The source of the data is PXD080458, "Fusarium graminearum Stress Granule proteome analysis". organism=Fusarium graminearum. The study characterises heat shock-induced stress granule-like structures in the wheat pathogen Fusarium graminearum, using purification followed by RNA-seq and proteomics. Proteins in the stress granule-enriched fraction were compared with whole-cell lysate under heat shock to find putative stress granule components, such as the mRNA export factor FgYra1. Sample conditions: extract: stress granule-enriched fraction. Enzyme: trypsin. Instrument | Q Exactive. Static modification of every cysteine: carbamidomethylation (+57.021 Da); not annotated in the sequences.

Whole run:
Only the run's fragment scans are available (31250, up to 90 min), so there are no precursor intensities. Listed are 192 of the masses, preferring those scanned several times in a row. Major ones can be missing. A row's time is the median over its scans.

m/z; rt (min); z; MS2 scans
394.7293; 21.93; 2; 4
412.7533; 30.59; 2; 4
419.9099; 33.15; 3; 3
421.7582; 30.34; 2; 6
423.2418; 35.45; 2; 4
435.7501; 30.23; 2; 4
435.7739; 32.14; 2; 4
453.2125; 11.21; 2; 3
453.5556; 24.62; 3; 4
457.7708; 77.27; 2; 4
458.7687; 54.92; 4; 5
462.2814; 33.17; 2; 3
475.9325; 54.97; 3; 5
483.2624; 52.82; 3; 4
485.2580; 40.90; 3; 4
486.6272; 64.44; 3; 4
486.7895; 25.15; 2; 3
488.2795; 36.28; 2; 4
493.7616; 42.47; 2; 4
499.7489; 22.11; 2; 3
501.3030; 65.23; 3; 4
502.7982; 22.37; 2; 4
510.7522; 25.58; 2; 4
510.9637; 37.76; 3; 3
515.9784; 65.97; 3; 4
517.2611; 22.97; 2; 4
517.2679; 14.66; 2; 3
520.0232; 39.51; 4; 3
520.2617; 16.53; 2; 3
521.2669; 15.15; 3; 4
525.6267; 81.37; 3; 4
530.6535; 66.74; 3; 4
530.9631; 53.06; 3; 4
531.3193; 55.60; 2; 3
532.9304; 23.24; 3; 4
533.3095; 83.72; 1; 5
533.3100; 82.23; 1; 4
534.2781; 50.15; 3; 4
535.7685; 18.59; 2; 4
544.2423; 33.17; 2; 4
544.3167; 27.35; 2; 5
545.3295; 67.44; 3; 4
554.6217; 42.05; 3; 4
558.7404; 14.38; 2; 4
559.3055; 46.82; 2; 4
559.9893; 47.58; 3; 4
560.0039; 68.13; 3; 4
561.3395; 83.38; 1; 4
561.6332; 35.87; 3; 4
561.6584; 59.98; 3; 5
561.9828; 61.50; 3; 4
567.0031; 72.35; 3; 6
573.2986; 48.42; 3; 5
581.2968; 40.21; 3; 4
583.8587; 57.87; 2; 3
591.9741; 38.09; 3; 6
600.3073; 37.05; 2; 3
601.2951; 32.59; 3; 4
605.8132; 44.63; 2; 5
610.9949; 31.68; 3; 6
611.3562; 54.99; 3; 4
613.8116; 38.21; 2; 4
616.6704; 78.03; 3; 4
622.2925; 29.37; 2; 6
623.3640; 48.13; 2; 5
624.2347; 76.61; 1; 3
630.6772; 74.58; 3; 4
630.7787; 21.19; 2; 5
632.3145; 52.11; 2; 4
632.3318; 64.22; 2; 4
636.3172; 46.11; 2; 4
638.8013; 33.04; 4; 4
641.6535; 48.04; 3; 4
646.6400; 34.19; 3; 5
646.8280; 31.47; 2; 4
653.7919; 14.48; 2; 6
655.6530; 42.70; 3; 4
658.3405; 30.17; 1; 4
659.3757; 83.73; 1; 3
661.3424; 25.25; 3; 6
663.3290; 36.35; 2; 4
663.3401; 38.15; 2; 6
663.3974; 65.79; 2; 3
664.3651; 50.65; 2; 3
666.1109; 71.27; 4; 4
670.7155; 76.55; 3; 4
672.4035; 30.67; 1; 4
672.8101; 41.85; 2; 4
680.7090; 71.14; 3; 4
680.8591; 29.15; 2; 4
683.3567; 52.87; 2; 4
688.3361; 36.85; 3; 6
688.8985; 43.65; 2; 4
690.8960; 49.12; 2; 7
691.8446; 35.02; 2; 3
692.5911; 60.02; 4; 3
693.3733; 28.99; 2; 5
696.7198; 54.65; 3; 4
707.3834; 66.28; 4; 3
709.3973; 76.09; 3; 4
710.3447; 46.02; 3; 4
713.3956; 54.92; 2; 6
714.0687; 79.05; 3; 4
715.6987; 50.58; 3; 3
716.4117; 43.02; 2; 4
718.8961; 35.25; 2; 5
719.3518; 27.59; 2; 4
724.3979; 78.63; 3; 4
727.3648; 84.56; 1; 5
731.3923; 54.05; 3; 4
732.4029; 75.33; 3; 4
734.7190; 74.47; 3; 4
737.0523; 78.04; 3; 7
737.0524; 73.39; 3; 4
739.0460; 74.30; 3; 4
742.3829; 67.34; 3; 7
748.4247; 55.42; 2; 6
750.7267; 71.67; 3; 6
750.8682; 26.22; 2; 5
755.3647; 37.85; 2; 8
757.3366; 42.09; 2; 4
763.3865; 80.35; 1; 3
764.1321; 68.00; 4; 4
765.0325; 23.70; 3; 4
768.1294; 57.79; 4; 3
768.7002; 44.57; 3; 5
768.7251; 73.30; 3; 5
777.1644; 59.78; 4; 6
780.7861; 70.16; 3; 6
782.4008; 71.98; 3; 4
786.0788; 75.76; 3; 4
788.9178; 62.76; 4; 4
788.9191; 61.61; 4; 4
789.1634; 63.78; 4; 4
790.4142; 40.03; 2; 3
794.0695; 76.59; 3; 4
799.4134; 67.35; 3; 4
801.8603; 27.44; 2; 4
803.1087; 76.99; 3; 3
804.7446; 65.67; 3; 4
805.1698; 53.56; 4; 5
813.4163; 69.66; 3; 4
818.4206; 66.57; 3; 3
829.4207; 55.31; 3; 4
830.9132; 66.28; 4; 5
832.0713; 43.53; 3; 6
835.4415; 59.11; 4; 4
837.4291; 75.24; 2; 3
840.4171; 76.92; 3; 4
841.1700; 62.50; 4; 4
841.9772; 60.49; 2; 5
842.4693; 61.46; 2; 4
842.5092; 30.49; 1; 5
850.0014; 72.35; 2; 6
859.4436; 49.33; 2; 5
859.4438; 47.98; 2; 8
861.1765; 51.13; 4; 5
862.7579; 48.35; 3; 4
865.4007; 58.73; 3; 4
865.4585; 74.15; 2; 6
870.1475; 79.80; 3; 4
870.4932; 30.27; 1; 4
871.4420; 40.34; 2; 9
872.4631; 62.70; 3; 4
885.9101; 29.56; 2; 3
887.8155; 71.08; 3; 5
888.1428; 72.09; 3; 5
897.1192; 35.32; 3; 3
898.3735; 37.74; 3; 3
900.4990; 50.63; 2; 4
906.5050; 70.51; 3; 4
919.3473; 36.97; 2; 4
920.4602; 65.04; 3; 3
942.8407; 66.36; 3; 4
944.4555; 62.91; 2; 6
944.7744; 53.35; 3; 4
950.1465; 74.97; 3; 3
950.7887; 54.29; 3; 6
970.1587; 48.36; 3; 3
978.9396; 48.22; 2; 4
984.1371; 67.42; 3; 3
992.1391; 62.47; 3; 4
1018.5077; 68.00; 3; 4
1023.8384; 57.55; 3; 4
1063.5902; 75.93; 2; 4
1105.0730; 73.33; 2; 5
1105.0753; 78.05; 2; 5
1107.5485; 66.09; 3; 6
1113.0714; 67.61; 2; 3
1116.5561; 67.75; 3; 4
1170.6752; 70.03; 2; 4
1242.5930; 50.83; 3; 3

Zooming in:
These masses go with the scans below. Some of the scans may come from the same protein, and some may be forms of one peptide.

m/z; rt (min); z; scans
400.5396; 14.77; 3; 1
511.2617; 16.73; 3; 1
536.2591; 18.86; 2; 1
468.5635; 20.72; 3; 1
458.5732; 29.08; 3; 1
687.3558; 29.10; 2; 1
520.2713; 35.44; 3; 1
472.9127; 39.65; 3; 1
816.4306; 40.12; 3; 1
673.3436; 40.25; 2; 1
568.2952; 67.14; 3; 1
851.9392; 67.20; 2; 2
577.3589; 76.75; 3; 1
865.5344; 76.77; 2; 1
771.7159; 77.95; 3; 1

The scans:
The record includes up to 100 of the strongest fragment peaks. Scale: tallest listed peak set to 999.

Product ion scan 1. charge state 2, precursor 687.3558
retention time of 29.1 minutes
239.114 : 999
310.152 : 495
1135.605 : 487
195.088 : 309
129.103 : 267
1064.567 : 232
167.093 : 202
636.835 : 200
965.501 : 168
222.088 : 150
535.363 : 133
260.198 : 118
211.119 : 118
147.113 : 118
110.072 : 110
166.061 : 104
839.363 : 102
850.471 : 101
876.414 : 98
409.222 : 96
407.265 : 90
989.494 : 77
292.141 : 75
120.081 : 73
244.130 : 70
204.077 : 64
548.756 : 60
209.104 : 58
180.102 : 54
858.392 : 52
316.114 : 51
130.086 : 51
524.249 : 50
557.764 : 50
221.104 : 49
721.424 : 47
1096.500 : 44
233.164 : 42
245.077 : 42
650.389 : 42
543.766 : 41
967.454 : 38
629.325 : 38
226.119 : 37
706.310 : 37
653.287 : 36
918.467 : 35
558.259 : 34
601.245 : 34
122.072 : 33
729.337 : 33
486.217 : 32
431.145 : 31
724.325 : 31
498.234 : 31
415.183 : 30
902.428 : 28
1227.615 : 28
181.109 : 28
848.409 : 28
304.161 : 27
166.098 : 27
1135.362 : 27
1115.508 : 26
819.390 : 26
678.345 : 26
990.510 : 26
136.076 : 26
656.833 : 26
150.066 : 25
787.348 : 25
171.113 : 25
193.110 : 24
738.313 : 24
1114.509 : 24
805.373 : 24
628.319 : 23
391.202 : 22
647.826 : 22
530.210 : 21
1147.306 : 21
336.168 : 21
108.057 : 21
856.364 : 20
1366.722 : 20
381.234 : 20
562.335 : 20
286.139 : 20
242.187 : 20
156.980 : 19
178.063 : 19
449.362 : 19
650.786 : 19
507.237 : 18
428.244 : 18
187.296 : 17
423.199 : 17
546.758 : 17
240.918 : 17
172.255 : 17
Proposed peptide: THAVDEADKFLK
Estimated probability: 99%
Runners-up: none
Explained peaks:
239.11	b2
310.15	b3
1135.61	y10
129.10	y1-H2O
1064.57	y9
636.84	y11^2
965.50	y8
535.36	y4
260.20	y2
211.12	a2
147.11	y1
110.07	Imm-H
839.36	b8
850.47	y7
409.22	b4
407.27	y3
292.14	b3-H2O
120.08	Imm-F
244.13	int(DK)
548.76	b10-H2O^2
209.10	int(HA)
316.11	int(DEA)
130.09	y1-NH3
524.25	b5
557.76	b10^2
221.10	b2-H2O
721.42	y6
1096.50	b10-H2O
245.08	int(DE)
650.39	y5
967.45	b9
706.31	b7-H2O
653.29	b6
431.15	int(DEAD)
724.33	b7
415.18	int(AVDE)
1227.62	b11
181.11	int(HA-CO)
1115.51	b10 isotope
678.35	prec-H2O^2
171.11	int(AV)
1114.51	b10
628.32	y11-NH3^2
391.20	int(DKF)
286.14	int(AVD)
242.19	y2-H2O
423.20	int(HAVD)

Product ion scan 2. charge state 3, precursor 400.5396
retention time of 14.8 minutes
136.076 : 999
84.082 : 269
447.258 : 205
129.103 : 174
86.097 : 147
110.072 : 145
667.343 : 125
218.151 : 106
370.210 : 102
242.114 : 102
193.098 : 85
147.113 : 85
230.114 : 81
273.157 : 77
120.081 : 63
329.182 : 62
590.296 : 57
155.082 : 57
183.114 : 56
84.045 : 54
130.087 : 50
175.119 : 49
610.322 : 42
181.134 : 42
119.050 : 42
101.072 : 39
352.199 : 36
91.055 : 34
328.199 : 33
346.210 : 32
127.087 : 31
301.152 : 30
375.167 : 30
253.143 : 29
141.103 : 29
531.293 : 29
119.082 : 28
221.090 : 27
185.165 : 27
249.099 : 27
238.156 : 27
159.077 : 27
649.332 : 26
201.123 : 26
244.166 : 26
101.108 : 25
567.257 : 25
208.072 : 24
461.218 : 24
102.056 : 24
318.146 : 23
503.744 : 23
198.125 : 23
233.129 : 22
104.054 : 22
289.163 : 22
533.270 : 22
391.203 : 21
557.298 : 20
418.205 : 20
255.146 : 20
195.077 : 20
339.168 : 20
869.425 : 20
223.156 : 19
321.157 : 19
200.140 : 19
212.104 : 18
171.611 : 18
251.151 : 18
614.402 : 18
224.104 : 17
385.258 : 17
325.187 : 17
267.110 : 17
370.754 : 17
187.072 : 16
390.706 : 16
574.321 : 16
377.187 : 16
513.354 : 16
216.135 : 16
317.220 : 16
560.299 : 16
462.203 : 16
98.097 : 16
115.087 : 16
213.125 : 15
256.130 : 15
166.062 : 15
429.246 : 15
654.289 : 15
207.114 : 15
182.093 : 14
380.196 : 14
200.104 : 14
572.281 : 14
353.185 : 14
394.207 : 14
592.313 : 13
Proposed peptide: KSGPYGYTQAK
Estimated probability: 99%
Runners-up: none
Explained peaks:
136.08	Imm-Y
84.08	Imm-K-NH3
447.26	y4
129.10	y1-H2O
667.34	y6
218.15	y2
370.21	b4
242.11	int(SGP)
147.11	y1
230.11	int(TQ)
273.16	b3
329.18	y3-NH3
590.30	b6
155.08	int(GP)
84.05	Imm-Q-NH3
130.09	y1-NH3
610.32	y5
101.07	Imm-Q
352.20	b4-H2O
328.20	y3-H2O
346.21	y3
127.09	int(GP-CO)
301.15	int(TQA)
375.17	int(GPYG)
649.33	y6-H2O
201.12	y2-NH3
101.11	a1
318.15	int(GPY)
198.13	b2-H2O
533.27	b5
255.15	b3-H2O
200.14	y2-H2O
212.10	int(TQ-H2O)
224.10	int(SGP-H2O)
377.19	b7^2
216.14	b2
256.13	b3-NH3
429.25	y4-H2O
200.10	int(QA)
572.28	b6-H2O
353.19	b4-NH3
592.31	y5-H2O

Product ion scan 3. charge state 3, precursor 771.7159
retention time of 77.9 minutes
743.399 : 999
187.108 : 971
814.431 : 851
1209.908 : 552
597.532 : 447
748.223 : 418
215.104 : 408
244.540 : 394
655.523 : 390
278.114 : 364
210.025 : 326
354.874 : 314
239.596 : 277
Proposed peptide: DVSTLVDMLTYNFAPIEEQK
Estimated probability: 60%
Runners-up: none
Explained peaks:
743.40	y6
187.11	a2
814.43	y7
215.10	b2
278.11	int(YN)

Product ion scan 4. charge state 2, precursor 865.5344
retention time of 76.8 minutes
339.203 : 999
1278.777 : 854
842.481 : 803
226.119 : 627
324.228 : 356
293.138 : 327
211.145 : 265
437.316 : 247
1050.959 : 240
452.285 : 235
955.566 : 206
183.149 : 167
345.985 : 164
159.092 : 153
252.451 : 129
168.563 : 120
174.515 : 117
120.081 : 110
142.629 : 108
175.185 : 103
Proposed peptide: IPQLPLIIPEVIWAK
Estimated probability: 90%
Runners-up: none
Explained peaks:
339.20	b3
1278.78	y11
842.48	y7
226.12	int(PQ)
324.23	int(LPL)
211.15	b2
437.32	int(LPLI)
452.29	b4
955.57	y8
183.15	a2
159.09	Imm-W

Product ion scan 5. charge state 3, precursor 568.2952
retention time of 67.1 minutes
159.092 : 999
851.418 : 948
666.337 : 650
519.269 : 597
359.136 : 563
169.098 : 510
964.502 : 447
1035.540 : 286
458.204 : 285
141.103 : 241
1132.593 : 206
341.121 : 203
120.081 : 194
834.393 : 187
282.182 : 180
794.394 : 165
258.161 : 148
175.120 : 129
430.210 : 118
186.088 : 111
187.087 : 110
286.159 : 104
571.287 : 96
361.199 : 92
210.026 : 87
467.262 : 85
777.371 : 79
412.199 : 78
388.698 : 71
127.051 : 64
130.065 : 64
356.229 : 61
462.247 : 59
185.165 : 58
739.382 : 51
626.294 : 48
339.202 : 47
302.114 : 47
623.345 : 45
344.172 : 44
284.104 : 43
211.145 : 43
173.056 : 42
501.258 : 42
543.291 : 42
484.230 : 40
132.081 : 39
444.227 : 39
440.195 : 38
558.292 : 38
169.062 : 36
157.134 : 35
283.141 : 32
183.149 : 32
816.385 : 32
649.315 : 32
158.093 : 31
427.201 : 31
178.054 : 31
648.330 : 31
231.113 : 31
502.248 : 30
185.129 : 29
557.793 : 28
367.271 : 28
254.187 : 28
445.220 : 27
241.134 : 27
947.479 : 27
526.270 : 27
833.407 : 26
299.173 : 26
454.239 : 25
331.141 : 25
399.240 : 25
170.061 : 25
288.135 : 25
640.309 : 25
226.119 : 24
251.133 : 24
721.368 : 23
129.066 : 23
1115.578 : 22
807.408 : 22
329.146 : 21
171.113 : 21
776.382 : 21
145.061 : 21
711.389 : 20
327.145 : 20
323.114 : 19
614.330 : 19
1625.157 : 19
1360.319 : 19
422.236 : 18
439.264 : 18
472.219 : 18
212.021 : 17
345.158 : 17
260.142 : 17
Proposed peptide: GDWVIPAIGQFGTWR
Estimated probability: 99%
Runners-up: none
Explained peaks:
159.09	Imm-W
851.42	y7
666.34	y5
519.27	y4
359.14	b3
169.10	int(PA)
964.50	y8
1035.54	y9
458.20	b4
141.10	int(PA-CO)
1132.59	y10
341.12	b3-H2O
120.08	Imm-F
834.39	y7-NH3
282.18	int(IPA)
794.39	y6
175.12	y1
430.21	a4
186.09	int(GQ)
571.29	b5
361.20	y2
467.26	int(PAIGQ)
777.37	y6-NH3
388.70	y6-H2O^2
462.25	y3
739.38	b7
339.20	int(PAIG)
302.11	int(DW)
623.35	y11^2
344.17	y2-NH3
211.15	int(IP)
173.06	b2
501.26	y4-H2O
543.29	a5
440.20	b4-H2O
558.29	y10-NH3^2
157.13	int(AI-CO)
183.15	int(IP-CO)
649.32	y5-NH3
158.09	y1-NH3
648.33	y5-H2O
185.13	int(AI)
557.79	y10-H2O^2
445.22	y3-NH3
947.48	y8-NH3
833.41	y7-H2O
299.17	int(IGQ)
331.14	a3
399.24	int(WVI)
288.14	int(TW)
251.13	y4-H2O^2
721.37	b7-H2O
171.11	int(IG)
776.38	y6-H2O
145.06	a2
711.39	a7
327.15	int(GTW-H2O)
614.33	int(PAIGQF)
345.16	int(GTW)
260.14	int(TW-CO)

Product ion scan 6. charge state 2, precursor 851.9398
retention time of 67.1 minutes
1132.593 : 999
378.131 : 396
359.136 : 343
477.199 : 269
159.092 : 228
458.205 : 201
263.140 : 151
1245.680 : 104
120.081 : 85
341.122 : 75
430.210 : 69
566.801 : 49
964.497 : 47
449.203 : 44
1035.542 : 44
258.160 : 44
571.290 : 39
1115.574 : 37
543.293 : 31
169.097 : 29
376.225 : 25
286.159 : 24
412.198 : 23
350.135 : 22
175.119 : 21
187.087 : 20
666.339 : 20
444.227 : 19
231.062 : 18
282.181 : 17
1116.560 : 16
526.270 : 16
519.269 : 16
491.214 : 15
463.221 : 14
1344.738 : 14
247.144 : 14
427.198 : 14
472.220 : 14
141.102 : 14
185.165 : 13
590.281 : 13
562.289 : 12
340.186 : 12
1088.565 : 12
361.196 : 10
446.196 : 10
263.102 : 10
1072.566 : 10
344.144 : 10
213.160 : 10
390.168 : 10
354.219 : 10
The same neutral mass as scan 5, at another charge and at about the same time. Shared peaks include that scan's b5, y1, y2, y4, y5, y8, y9 and y10.
Proposed peptide: GDWVIPAIGQFGTWR
Estimated probability: 99%
Runners-up: none
Explained peaks:
1132.59	y10
359.14	b3
159.09	Imm-W
458.21	b4
1245.68	y11
120.08	Imm-F
341.12	b3-H2O
430.21	a4
566.80	y10^2
964.50	y8
1035.54	y9
571.29	b5
1115.57	y10-NH3
543.29	a5
169.10	int(PA)
175.12	y1
666.34	y5
282.18	int(IPA)
519.27	y4
1344.74	y12
141.10	int(PA-CO)
185.17	int(VI-CO)
361.20	y2
213.16	int(VI)

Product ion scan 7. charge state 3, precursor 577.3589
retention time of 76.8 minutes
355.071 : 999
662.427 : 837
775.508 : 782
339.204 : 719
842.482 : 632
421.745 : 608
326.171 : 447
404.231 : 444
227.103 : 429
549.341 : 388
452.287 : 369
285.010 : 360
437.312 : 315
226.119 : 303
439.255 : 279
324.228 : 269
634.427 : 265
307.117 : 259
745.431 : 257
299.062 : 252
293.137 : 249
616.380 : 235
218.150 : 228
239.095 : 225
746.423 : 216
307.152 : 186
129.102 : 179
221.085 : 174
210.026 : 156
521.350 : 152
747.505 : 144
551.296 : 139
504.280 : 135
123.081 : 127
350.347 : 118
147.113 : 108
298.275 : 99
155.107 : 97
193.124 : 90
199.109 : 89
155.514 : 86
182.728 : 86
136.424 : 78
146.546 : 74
The same neutral mass as scan 4, at another charge and at about the same time. The peaks in common include that scan's b3, b4 and y7.
Proposed peptide: IPQLPLIIPEVIWAK
Estimated probability: 99%
Runners-up: none
Explained peaks:
662.43	b6
775.51	b7
339.20	b3
842.48	y7
421.75	y7^2
326.17	int(PEV)
404.23	y3
227.10	int(PE)
549.34	b5
452.29	b4
437.31	int(LPLI)
226.12	int(PQ)
439.26	int(IPEV)
324.23	int(LPL)
634.43	a6
745.43	y6
616.38	y5
218.15	y2
129.10	y1-H2O
521.35	a5
147.11	y1
199.11	int(PE-CO)

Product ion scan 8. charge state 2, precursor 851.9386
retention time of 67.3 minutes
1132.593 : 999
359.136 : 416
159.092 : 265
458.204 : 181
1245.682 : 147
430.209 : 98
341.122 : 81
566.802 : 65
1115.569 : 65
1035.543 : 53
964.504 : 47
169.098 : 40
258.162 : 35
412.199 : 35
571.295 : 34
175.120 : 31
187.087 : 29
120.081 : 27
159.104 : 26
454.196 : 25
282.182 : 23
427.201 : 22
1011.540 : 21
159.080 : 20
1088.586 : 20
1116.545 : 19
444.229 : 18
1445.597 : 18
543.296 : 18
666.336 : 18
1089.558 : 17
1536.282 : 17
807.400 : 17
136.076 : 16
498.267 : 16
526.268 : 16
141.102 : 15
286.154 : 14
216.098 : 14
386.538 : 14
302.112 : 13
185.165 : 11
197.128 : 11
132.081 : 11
Same neutral mass as scan 5, at another charge and at about the same time. The peaks in common include that scan's b3, b4, b5, y1, y5, y8, y9 and y10.
Proposed peptide: GDWVIPAIGQFGTWR
Estimated probability: 99%
Runners-up: none
Explained peaks:
1132.59	y10
359.14	b3
159.09	Imm-W
458.20	b4
1245.68	y11
430.21	a4
341.12	b3-H2O
566.80	y10^2
1115.57	y10-NH3
1035.54	y9
964.50	y8
169.10	int(PA)
258.16	int(WV-CO)
571.30	b5
175.12	y1
120.08	Imm-F
282.18	int(IPA)
543.30	a5
666.34	y5
141.10	int(PA-CO)
286.15	int(WV)

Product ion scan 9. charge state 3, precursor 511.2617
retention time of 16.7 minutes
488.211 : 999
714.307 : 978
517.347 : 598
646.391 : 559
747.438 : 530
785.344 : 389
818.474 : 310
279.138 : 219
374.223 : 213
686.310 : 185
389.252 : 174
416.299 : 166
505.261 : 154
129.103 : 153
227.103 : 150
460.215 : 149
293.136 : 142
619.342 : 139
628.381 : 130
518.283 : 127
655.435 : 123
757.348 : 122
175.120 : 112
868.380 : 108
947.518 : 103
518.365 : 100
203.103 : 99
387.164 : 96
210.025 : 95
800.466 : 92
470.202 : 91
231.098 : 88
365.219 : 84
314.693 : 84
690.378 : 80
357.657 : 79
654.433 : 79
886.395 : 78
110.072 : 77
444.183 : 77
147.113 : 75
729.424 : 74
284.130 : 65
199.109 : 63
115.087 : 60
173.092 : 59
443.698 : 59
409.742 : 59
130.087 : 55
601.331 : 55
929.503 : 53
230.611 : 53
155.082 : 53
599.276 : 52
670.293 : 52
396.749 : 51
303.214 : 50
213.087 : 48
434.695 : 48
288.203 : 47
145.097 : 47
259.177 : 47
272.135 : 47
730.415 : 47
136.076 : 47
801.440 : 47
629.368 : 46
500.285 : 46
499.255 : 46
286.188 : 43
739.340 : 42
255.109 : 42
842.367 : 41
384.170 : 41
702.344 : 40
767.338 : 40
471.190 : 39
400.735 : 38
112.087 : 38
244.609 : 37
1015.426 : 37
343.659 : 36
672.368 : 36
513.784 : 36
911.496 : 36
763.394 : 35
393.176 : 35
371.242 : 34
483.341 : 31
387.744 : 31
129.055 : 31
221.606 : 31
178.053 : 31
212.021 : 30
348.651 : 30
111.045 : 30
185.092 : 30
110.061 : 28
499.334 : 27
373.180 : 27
Proposed peptide: DRDTPEATETLRK
Estimated probability: 99%
Runners-up: none
Explained peaks:
488.21	b4
714.31	b6
517.35	y4
646.39	y5
747.44	y6
785.34	b7
818.47	y7
374.22	y6^2
686.31	a6
416.30	y3
505.26	prec-H2O^3
129.10	y1-H2O
227.10	int(PE)
460.22	a4
293.14	b5^2
628.38	y5-H2O
757.35	a7
868.38	b8-H2O
947.52	y8
203.10	int(TE-CO)
387.16	b3
800.47	y7-H2O
470.20	b4-H2O
231.10	int(TE)
365.22	y6-H2O^2
314.69	y5-H2O^2
357.66	b6^2
886.40	b8
147.11	y1
729.42	y6-H2O
284.13	b5-H2O^2
199.11	int(TP)
173.09	int(AT)
443.70	b8^2
409.74	y7^2
130.09	y1-NH3
929.50	y8-H2O
155.08	int(AT-H2O)
303.21	y2
213.09	int(TE-H2O)
434.70	b8-H2O^2
145.10	int(AT-CO)
259.18	y4^2
272.14	b2
730.42	y6-NH3
801.44	y7-NH3
629.37	y5-NH3
500.29	int(ETLR)
286.19	y2-NH3
255.11	b2-NH3
384.17	b7-H2O^2
767.34	b7-H2O
400.74	y7-H2O^2
112.09	Imm-R-NH3
244.61	b4^2
1015.43	b9
513.78	y9-H2O^2
393.18	b7^2
371.24	int(TLR)
348.65	b6-H2O^2
499.33	y4-H2O

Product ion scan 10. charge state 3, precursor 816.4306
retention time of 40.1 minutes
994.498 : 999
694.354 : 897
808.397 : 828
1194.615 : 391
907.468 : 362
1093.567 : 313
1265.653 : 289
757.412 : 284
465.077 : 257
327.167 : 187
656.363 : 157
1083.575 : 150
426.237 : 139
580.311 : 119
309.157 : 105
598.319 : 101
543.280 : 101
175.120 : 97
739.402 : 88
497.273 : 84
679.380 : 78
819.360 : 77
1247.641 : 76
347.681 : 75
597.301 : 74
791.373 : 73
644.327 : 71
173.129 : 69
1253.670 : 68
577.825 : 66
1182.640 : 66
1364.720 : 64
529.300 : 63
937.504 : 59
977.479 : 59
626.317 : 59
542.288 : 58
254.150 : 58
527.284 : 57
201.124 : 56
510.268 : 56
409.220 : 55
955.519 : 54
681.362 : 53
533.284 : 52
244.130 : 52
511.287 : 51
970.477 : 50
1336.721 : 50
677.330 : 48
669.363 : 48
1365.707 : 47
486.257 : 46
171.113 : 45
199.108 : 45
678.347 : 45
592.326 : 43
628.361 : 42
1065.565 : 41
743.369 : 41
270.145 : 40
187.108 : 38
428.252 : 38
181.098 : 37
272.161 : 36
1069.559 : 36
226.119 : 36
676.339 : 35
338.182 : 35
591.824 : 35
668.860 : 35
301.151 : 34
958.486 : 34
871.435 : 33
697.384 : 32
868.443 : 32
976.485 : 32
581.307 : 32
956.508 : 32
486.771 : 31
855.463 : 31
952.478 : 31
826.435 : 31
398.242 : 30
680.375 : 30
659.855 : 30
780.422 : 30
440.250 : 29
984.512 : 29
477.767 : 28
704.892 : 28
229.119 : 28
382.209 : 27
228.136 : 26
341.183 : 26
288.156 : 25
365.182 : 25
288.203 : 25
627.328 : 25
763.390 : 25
Proposed peptide: IDKEGLTPTQVATVSVNPSTAYR
Estimated probability: 99%
Runners-up: none
Explained peaks:
994.50	y9
694.35	y6
808.40	y7
1194.62	y11
907.47	y8
1093.57	y10
1265.65	y12
757.41	b7
327.17	int(PTQ)
656.36	b6
1083.58	b10
426.24	int(PTQV)
309.16	int(PTQ-H2O)
598.32	int(PTQVAT)
543.28	b5
175.12	y1
739.40	b7-H2O
497.27	int(PTQVA)
1247.64	y12-H2O
347.68	y6^2
597.30	y5
791.37	y7-NH3
1253.67	b12
1182.64	b11
1364.72	y13
937.50	b9-H2O
977.48	y9-NH3
542.29	b10^2
254.15	int(GLT-H2O)
201.12	a2
510.27	y4
409.22	y3
955.52	b9
533.28	b10-H2O^2
244.13	int(DK)
1336.72	b13-H2O
677.33	y6-NH3
669.36	b13-H2O^2 isotope
486.26	b4
171.11	int(GL)
199.11	int(TP)
592.33	b11^2 isotope
1065.57	b10-H2O
270.15	int(TVS-H2O)
187.11	int(VS)
428.25	int(KEGL)
181.10	int(TP-H2O)
272.16	int(GLT)
676.34	y6-H2O
338.18	y2
591.82	b11^2
668.86	b13-H2O^2
301.15	int(SVN)
976.49	y9-H2O
229.12	b2
228.14	int(QV)
288.16	int(TVS)

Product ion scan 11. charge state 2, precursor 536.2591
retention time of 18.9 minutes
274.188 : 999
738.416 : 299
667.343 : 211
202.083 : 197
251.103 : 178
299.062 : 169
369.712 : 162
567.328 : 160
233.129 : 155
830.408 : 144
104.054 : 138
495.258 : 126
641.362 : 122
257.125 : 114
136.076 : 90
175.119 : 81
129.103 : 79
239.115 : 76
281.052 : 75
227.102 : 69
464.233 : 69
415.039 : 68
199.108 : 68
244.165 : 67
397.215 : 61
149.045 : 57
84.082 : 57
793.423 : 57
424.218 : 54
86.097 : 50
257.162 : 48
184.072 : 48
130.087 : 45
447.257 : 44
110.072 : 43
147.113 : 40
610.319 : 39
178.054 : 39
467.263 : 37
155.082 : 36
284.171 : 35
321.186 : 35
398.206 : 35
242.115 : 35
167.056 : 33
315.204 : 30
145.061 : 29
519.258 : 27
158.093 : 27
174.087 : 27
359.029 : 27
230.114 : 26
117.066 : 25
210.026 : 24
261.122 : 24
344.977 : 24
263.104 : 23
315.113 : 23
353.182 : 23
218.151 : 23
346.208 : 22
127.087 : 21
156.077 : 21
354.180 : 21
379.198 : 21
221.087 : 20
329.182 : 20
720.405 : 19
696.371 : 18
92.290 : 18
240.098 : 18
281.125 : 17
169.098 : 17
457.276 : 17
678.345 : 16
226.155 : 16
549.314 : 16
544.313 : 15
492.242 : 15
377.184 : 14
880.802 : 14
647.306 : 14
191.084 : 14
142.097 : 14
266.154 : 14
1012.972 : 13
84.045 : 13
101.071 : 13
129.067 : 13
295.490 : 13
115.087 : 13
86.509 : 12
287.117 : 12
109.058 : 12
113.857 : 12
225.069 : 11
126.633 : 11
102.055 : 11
Relative to scan 2, this peptide measures about 128.09 Da lighter. Recurring here: that scan's y1, y2, y3, y4, y5 and y6. Moved by the same mass: scan 2's b3 to 145.06 (b2 here), b4 to 242.12 (b3 here).
Proposed peptide: SGPYGYTQAK
Estimated probability: 90%
Runners-up: none
Explained peaks:
667.34	y6
830.41	y7
136.08	Imm-Y
129.10	y1-H2O
464.23	y8^2
84.08	Imm-K-NH3
130.09	y1-NH3
447.26	y4
147.11	y1
610.32	y5
242.12	b3
145.06	b2
117.07	a2
218.15	y2
346.21	y3
329.18	y3-NH3
84.05	Imm-Q-NH3
101.07	Imm-Q

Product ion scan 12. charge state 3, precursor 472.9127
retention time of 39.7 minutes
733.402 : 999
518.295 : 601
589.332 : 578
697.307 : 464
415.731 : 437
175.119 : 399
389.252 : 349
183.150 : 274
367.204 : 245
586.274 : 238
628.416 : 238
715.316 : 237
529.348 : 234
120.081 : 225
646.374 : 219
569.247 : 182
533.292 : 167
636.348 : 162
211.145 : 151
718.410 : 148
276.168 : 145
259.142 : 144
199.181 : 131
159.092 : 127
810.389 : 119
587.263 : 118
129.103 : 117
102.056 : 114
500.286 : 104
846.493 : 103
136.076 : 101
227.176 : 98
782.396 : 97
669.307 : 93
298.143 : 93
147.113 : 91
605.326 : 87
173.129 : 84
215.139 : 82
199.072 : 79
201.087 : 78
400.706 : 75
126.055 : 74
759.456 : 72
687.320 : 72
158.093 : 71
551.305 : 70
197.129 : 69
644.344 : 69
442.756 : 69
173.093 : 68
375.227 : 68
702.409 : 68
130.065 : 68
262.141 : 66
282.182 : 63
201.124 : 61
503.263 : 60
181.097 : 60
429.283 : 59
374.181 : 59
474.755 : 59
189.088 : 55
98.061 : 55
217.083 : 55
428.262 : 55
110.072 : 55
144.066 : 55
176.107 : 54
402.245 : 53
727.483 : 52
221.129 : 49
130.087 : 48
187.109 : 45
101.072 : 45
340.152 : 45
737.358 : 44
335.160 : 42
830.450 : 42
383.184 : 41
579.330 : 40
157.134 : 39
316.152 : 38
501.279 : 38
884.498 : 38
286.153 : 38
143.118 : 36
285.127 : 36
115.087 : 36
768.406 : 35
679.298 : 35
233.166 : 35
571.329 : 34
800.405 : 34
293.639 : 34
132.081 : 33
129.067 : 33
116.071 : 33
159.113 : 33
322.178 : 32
Proposed peptide: EWRDQLAEITR
Estimated probability: 99%
Runners-up: none
Explained peaks:
518.30	y4
589.33	y5
697.31	b5-H2O
175.12	y1
389.25	y3
586.27	int(WRDQ)
715.32	b5
569.25	b4-H2O
276.17	y2
259.14	y2-NH3
159.09	Imm-W
810.39	b6-H2O
587.26	b4
102.06	a1
500.29	y4-H2O
687.32	a5
158.09	y1-NH3
551.31	y9^2
644.34	y10^2
101.07	Imm-Q
285.13	b4-H2O^2

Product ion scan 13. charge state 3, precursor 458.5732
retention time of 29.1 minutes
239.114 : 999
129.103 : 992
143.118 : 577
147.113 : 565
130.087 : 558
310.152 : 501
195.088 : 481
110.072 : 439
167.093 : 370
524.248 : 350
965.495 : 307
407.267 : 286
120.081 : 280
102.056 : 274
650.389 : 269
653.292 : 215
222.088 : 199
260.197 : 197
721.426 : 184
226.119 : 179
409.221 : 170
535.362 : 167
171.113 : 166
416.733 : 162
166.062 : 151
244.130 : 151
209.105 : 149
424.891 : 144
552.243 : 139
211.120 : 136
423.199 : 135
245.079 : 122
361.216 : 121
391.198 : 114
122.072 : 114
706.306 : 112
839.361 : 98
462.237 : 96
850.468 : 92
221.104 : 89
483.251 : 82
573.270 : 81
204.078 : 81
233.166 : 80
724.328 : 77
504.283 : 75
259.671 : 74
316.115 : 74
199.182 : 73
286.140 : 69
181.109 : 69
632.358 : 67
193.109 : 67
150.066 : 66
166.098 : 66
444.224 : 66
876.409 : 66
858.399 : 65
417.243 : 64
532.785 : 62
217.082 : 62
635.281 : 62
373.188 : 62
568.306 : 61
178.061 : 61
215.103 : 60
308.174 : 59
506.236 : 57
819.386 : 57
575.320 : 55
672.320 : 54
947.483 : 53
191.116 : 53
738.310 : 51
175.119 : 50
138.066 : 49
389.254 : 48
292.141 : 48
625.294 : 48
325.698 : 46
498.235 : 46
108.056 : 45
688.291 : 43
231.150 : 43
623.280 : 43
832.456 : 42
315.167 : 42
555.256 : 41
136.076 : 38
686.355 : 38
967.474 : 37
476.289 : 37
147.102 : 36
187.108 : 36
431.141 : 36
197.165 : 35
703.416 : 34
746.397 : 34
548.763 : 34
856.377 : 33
Same neutral mass as scan 1, in a different charge state and at about the same time. The peaks in common include scan 1's y1, y2, y3, y4, y5, y6, y7 and y8.
Proposed peptide: THAVDEADKFLK
Estimated probability: 99%
Runners-up: none
Explained peaks:
239.11	b2
129.10	y1-H2O
143.12	int(AV-CO)
147.11	y1
130.09	y1-NH3
310.15	b3
110.07	Imm-H
524.25	b5
965.50	y8
407.27	y3
120.08	Imm-F
102.06	Imm-E
650.39	y5
653.29	b6
260.20	y2
721.43	y6
409.22	b4
535.36	y4
171.11	int(AV)
416.73	y7-H2O^2
244.13	int(DK)
209.11	int(HA)
424.89	y11^3
211.12	a2
423.20	int(HAVD)
245.08	int(DE)
361.22	y6^2
391.20	int(DKF)
839.36	b8
462.24	int(ADKF)
850.47	y7
221.10	b2-H2O
483.25	y8^2
724.33	b7
504.28	int(DKFL)
259.67	y4-NH3^2
316.12	int(DEA)
286.14	int(AVD)
181.11	int(HA-CO)
532.79	y9^2
217.08	int(DE-CO)
635.28	b6-H2O
568.31	y10^2
215.10	int(VD)
308.17	int(HAV)
506.24	b5-H2O
947.48	y8-H2O
389.25	y3-H2O
292.14	b3-H2O
625.29	a6
325.70	y5^2
832.46	y7-H2O
315.17	int(ADK)
187.11	int(VD-CO)
431.14	int(DEAD)
703.42	y6-H2O
548.76	b10-H2O^2

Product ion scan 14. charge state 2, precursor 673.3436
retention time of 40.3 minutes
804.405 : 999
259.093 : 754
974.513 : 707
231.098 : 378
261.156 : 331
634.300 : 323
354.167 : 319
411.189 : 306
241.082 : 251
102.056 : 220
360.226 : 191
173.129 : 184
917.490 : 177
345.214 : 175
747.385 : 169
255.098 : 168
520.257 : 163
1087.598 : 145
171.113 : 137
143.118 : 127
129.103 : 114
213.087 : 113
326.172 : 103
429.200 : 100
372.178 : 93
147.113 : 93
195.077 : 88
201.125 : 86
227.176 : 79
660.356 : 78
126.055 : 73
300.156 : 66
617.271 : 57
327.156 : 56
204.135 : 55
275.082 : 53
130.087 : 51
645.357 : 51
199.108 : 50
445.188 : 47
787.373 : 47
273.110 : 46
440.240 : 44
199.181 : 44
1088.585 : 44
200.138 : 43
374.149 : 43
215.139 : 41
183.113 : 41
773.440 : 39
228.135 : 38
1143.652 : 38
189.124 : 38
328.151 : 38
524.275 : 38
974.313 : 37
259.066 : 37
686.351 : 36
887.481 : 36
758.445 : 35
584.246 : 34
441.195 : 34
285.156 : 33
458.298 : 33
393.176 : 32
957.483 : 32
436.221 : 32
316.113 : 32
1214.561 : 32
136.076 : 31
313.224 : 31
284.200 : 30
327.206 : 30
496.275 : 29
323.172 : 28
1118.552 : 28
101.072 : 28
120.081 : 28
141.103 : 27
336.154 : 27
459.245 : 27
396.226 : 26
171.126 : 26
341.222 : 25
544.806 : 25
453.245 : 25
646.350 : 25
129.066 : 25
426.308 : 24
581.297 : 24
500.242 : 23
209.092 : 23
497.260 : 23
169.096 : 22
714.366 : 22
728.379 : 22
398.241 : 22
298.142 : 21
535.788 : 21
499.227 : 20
Proposed peptide: EEIGLGLNCVGGK
Estimated probability: 99%
Runners-up: none
Explained peaks:
804.41	y8
259.09	b2
974.51	y10
231.10	a2
261.16	y3
634.30	y6
354.17	b3-H2O
411.19	b4-H2O
241.08	b2-H2O
102.06	a1
360.23	y4
917.49	y9
747.39	y7
520.26	y5
1087.60	y11
171.11	int(IG)
143.12	int(IG-CO)
129.10	y1-H2O
429.20	b4
372.18	b3
147.11	y1
300.16	int(EIG)
617.27	y6-NH3
204.14	y2
275.08	int(NC)
130.09	y1-NH3
445.19	int(GLNC)
787.37	y8-NH3
200.14	int(LN-CO)
374.15	int(NCV)
228.14	int(LN)
524.28	b5-H2O
285.16	int(GLN)
957.48	y10-NH3
284.20	int(IGL)
459.25	y9^2
341.22	int(IGLG)
581.30	b6-H2O
398.24	int(LGLN)
535.79	y11-NH3^2

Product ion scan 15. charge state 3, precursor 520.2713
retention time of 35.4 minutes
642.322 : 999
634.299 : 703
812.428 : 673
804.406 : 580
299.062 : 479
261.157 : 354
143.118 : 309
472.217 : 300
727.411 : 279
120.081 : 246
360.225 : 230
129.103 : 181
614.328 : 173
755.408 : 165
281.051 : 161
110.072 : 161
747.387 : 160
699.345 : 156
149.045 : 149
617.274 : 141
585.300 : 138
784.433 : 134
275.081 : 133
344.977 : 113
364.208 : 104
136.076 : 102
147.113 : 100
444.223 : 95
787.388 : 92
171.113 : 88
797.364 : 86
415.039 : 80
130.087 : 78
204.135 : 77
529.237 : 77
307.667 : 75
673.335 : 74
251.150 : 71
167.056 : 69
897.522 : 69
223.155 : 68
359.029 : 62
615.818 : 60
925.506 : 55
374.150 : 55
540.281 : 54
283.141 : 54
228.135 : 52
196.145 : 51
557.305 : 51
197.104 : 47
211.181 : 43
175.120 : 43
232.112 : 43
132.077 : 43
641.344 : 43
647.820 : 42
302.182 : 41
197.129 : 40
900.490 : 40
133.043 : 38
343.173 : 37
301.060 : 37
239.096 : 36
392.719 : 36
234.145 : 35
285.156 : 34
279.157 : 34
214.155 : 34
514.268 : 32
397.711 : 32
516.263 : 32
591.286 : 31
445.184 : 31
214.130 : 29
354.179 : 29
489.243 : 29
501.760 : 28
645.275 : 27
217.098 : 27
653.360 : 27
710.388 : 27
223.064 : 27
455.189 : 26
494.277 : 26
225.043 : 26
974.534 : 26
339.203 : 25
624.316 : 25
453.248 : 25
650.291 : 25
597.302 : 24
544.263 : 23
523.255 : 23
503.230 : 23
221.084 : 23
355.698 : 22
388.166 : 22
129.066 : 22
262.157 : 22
Against scan 14, the neutral mass is about 213.12 Da heavier. Shared peaks include that scan's y1, y2, y3, y4, y6, y7 and y8. Shifted by that mass: that scan's b2 to 472.22 (b4 here), b3 to 585.30 (b5 here), b4 to 642.32 (b6 here).
Proposed peptide: GREEIGLGLNCVGGK
Estimated probability: 99%
Runners-up: none
Explained peaks:
642.32	b6
634.30	y6
812.43	b8
804.41	y8
261.16	y3
143.12	int(IG-CO)
472.22	b4
727.41	a7
360.23	y4
129.10	y1-H2O
614.33	a6
755.41	b7
747.39	y7
617.27	y6-NH3
585.30	b5
784.43	a8
275.08	int(NC)
147.11	y1
444.22	a4
171.11	int(IG)
130.09	y1-NH3
204.14	y2
897.52	a9
925.51	b9
374.15	int(NCV)
228.14	int(LN)
557.31	a5
197.10	b2-NH3
133.04	Imm-C(cam)
343.17	b3
285.16	int(GLN)
514.27	prec-H2O^3
397.71	b8-H2O^2
591.29	b11-H2O^2
445.18	int(GLNC)
214.13	b2
455.19	b4-NH3
624.32	b6-H2O
503.23	y5-NH3
388.17	int(LNC)

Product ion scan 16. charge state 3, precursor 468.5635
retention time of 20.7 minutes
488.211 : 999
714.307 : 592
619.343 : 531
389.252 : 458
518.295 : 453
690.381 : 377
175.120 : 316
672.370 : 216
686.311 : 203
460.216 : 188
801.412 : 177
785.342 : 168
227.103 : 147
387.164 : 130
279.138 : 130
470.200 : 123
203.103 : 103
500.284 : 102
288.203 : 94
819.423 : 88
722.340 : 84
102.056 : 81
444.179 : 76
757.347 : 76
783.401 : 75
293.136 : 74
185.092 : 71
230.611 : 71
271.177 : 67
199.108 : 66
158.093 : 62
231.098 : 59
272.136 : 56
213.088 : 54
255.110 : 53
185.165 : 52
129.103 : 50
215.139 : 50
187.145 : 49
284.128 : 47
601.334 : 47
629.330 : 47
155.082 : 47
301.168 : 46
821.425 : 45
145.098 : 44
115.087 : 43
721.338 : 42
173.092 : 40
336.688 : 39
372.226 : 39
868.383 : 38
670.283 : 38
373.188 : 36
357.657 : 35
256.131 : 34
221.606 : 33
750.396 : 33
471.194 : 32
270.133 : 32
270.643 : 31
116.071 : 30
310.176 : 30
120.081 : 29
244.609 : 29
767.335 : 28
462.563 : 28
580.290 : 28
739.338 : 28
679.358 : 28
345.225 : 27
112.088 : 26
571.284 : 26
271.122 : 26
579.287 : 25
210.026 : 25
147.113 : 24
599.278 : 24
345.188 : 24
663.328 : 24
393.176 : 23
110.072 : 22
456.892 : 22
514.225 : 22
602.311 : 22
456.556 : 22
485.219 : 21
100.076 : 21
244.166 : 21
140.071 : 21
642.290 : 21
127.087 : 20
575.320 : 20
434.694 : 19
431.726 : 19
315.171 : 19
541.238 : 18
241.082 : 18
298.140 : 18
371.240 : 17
Relative to scan 9, this peptide measures about 128.09 Da lighter. The peaks in common include that scan's b3, b4, b4^2, b5^2, b6, b6^2, b7 and b7^2. Moved by the same mass: scan 9's y2 to 175.12 (y1 here), y3 to 288.20 (y2 here), y4 to 389.25 (y3 here), y5 to 518.30 (y4 here), y6 to 619.34 (y5 here).
Proposed peptide: DRDTPEATETLR
Estimated probability: 99%
Runners-up: none
Explained peaks:
488.21	b4
714.31	b6
619.34	y5
389.25	y3
518.30	y4
690.38	y6
175.12	y1
672.37	y6-H2O
686.31	a6
460.22	a4
801.41	y7-H2O
785.34	b7
227.10	int(PE)
387.16	b3
470.20	b4-H2O
203.10	int(TE-CO)
500.28	y4-H2O
288.20	y2
819.42	y7
102.06	Imm-E
757.35	a7
293.14	b5^2
271.18	y2-NH3
199.11	int(TP)
158.09	y1-NH3
231.10	int(TE)
272.14	b2
213.09	int(TE-H2O)
255.11	b2-NH3
215.14	int(TL)
187.15	int(TL-CO)
284.13	b5-H2O^2
601.33	y5-H2O
155.08	int(AT-H2O)
301.17	y5-H2O^2
145.10	int(AT-CO)
173.09	int(AT)
336.69	y6-H2O^2
372.23	y3-NH3
868.38	b8-H2O
357.66	b6^2
310.18	y5^2
244.61	b4^2
767.34	b7-H2O
462.56	prec-H2O^3
112.09	Imm-R-NH3
393.18	b7^2
602.31	y5-NH3
434.69	b8-H2O^2
298.14	int(PEA)
371.24	y3-H2O

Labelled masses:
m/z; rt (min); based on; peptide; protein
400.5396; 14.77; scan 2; KSGPYGYTQAK; enoyl-[acyl-carrier-protein] reductase (A0A2H3G8Q0)
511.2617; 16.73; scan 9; DRDTPEATETLRK; enoyl-[acyl-carrier-protein] reductase (A0A2H3G8Q0)
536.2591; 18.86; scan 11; SGPYGYTQAK; enoyl-[acyl-carrier-protein] reductase (A0A2H3G8Q0)
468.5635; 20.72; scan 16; DRDTPEATETLR; enoyl-[acyl-carrier-protein] reductase (A0A2H3G8Q0)
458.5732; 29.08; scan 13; THAVDEADKFLK; enoyl-[acyl-carrier-protein] reductase (A0A2H3G8Q0)
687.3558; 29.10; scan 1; THAVDEADKFLK; enoyl-[acyl-carrier-protein] reductase (A0A2H3G8Q0)
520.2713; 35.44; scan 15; GREEIGLGLNCVGGK; enoyl-[acyl-carrier-protein] reductase (A0A2H3G8Q0)
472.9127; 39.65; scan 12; EWRDQLAEITR; enoyl-[acyl-carrier-protein] reductase (A0A2H3G8Q0)
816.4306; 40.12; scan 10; IDKEGLTPTQVATVSVNPSTAYR; enoyl-[acyl-carrier-protein] reductase (A0A2H3G8Q0)
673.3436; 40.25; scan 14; EEIGLGLNCVGGK; enoyl-[acyl-carrier-protein] reductase (A0A2H3G8Q0)
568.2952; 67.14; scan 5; GDWVIPAIGQFGTWR; enoyl-[acyl-carrier-protein] reductase (A0A2H3G8Q0)
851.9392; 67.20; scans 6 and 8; GDWVIPAIGQFGTWR; enoyl-[acyl-carrier-protein] reductase (A0A2H3G8Q0)
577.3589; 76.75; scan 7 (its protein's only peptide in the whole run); IPQLPLIIPEVIWAK; ABC1 atypical kinase-like domain-containing protein (A0A4E9DGI8) (rests on one peptide)
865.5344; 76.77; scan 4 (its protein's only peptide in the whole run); IPQLPLIIPEVIWAK; ABC1 atypical kinase-like domain-containing protein (A0A4E9DGI8) (rests on one peptide)
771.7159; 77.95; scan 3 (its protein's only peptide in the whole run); DVSTLVDMLTYNFAPIEEQK (uncertain); Mannose-6-phosphate isomerase (A0A2H3GKK5), if the peptide is right (rests on one peptide)

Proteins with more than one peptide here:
- Scans 1, 2, 5, 6, 8, 9, 10, 11, 12, 13, 14, 15 and 16: 10 peptides of enoyl-[acyl-carrier-protein] reductase (FUG_LOCUS613, A0A2H3G8Q0, Gibberella zeae). These scans cover residues 39-49, 140-189, 247-259, 279-289 and 291-305 of its 419 residues.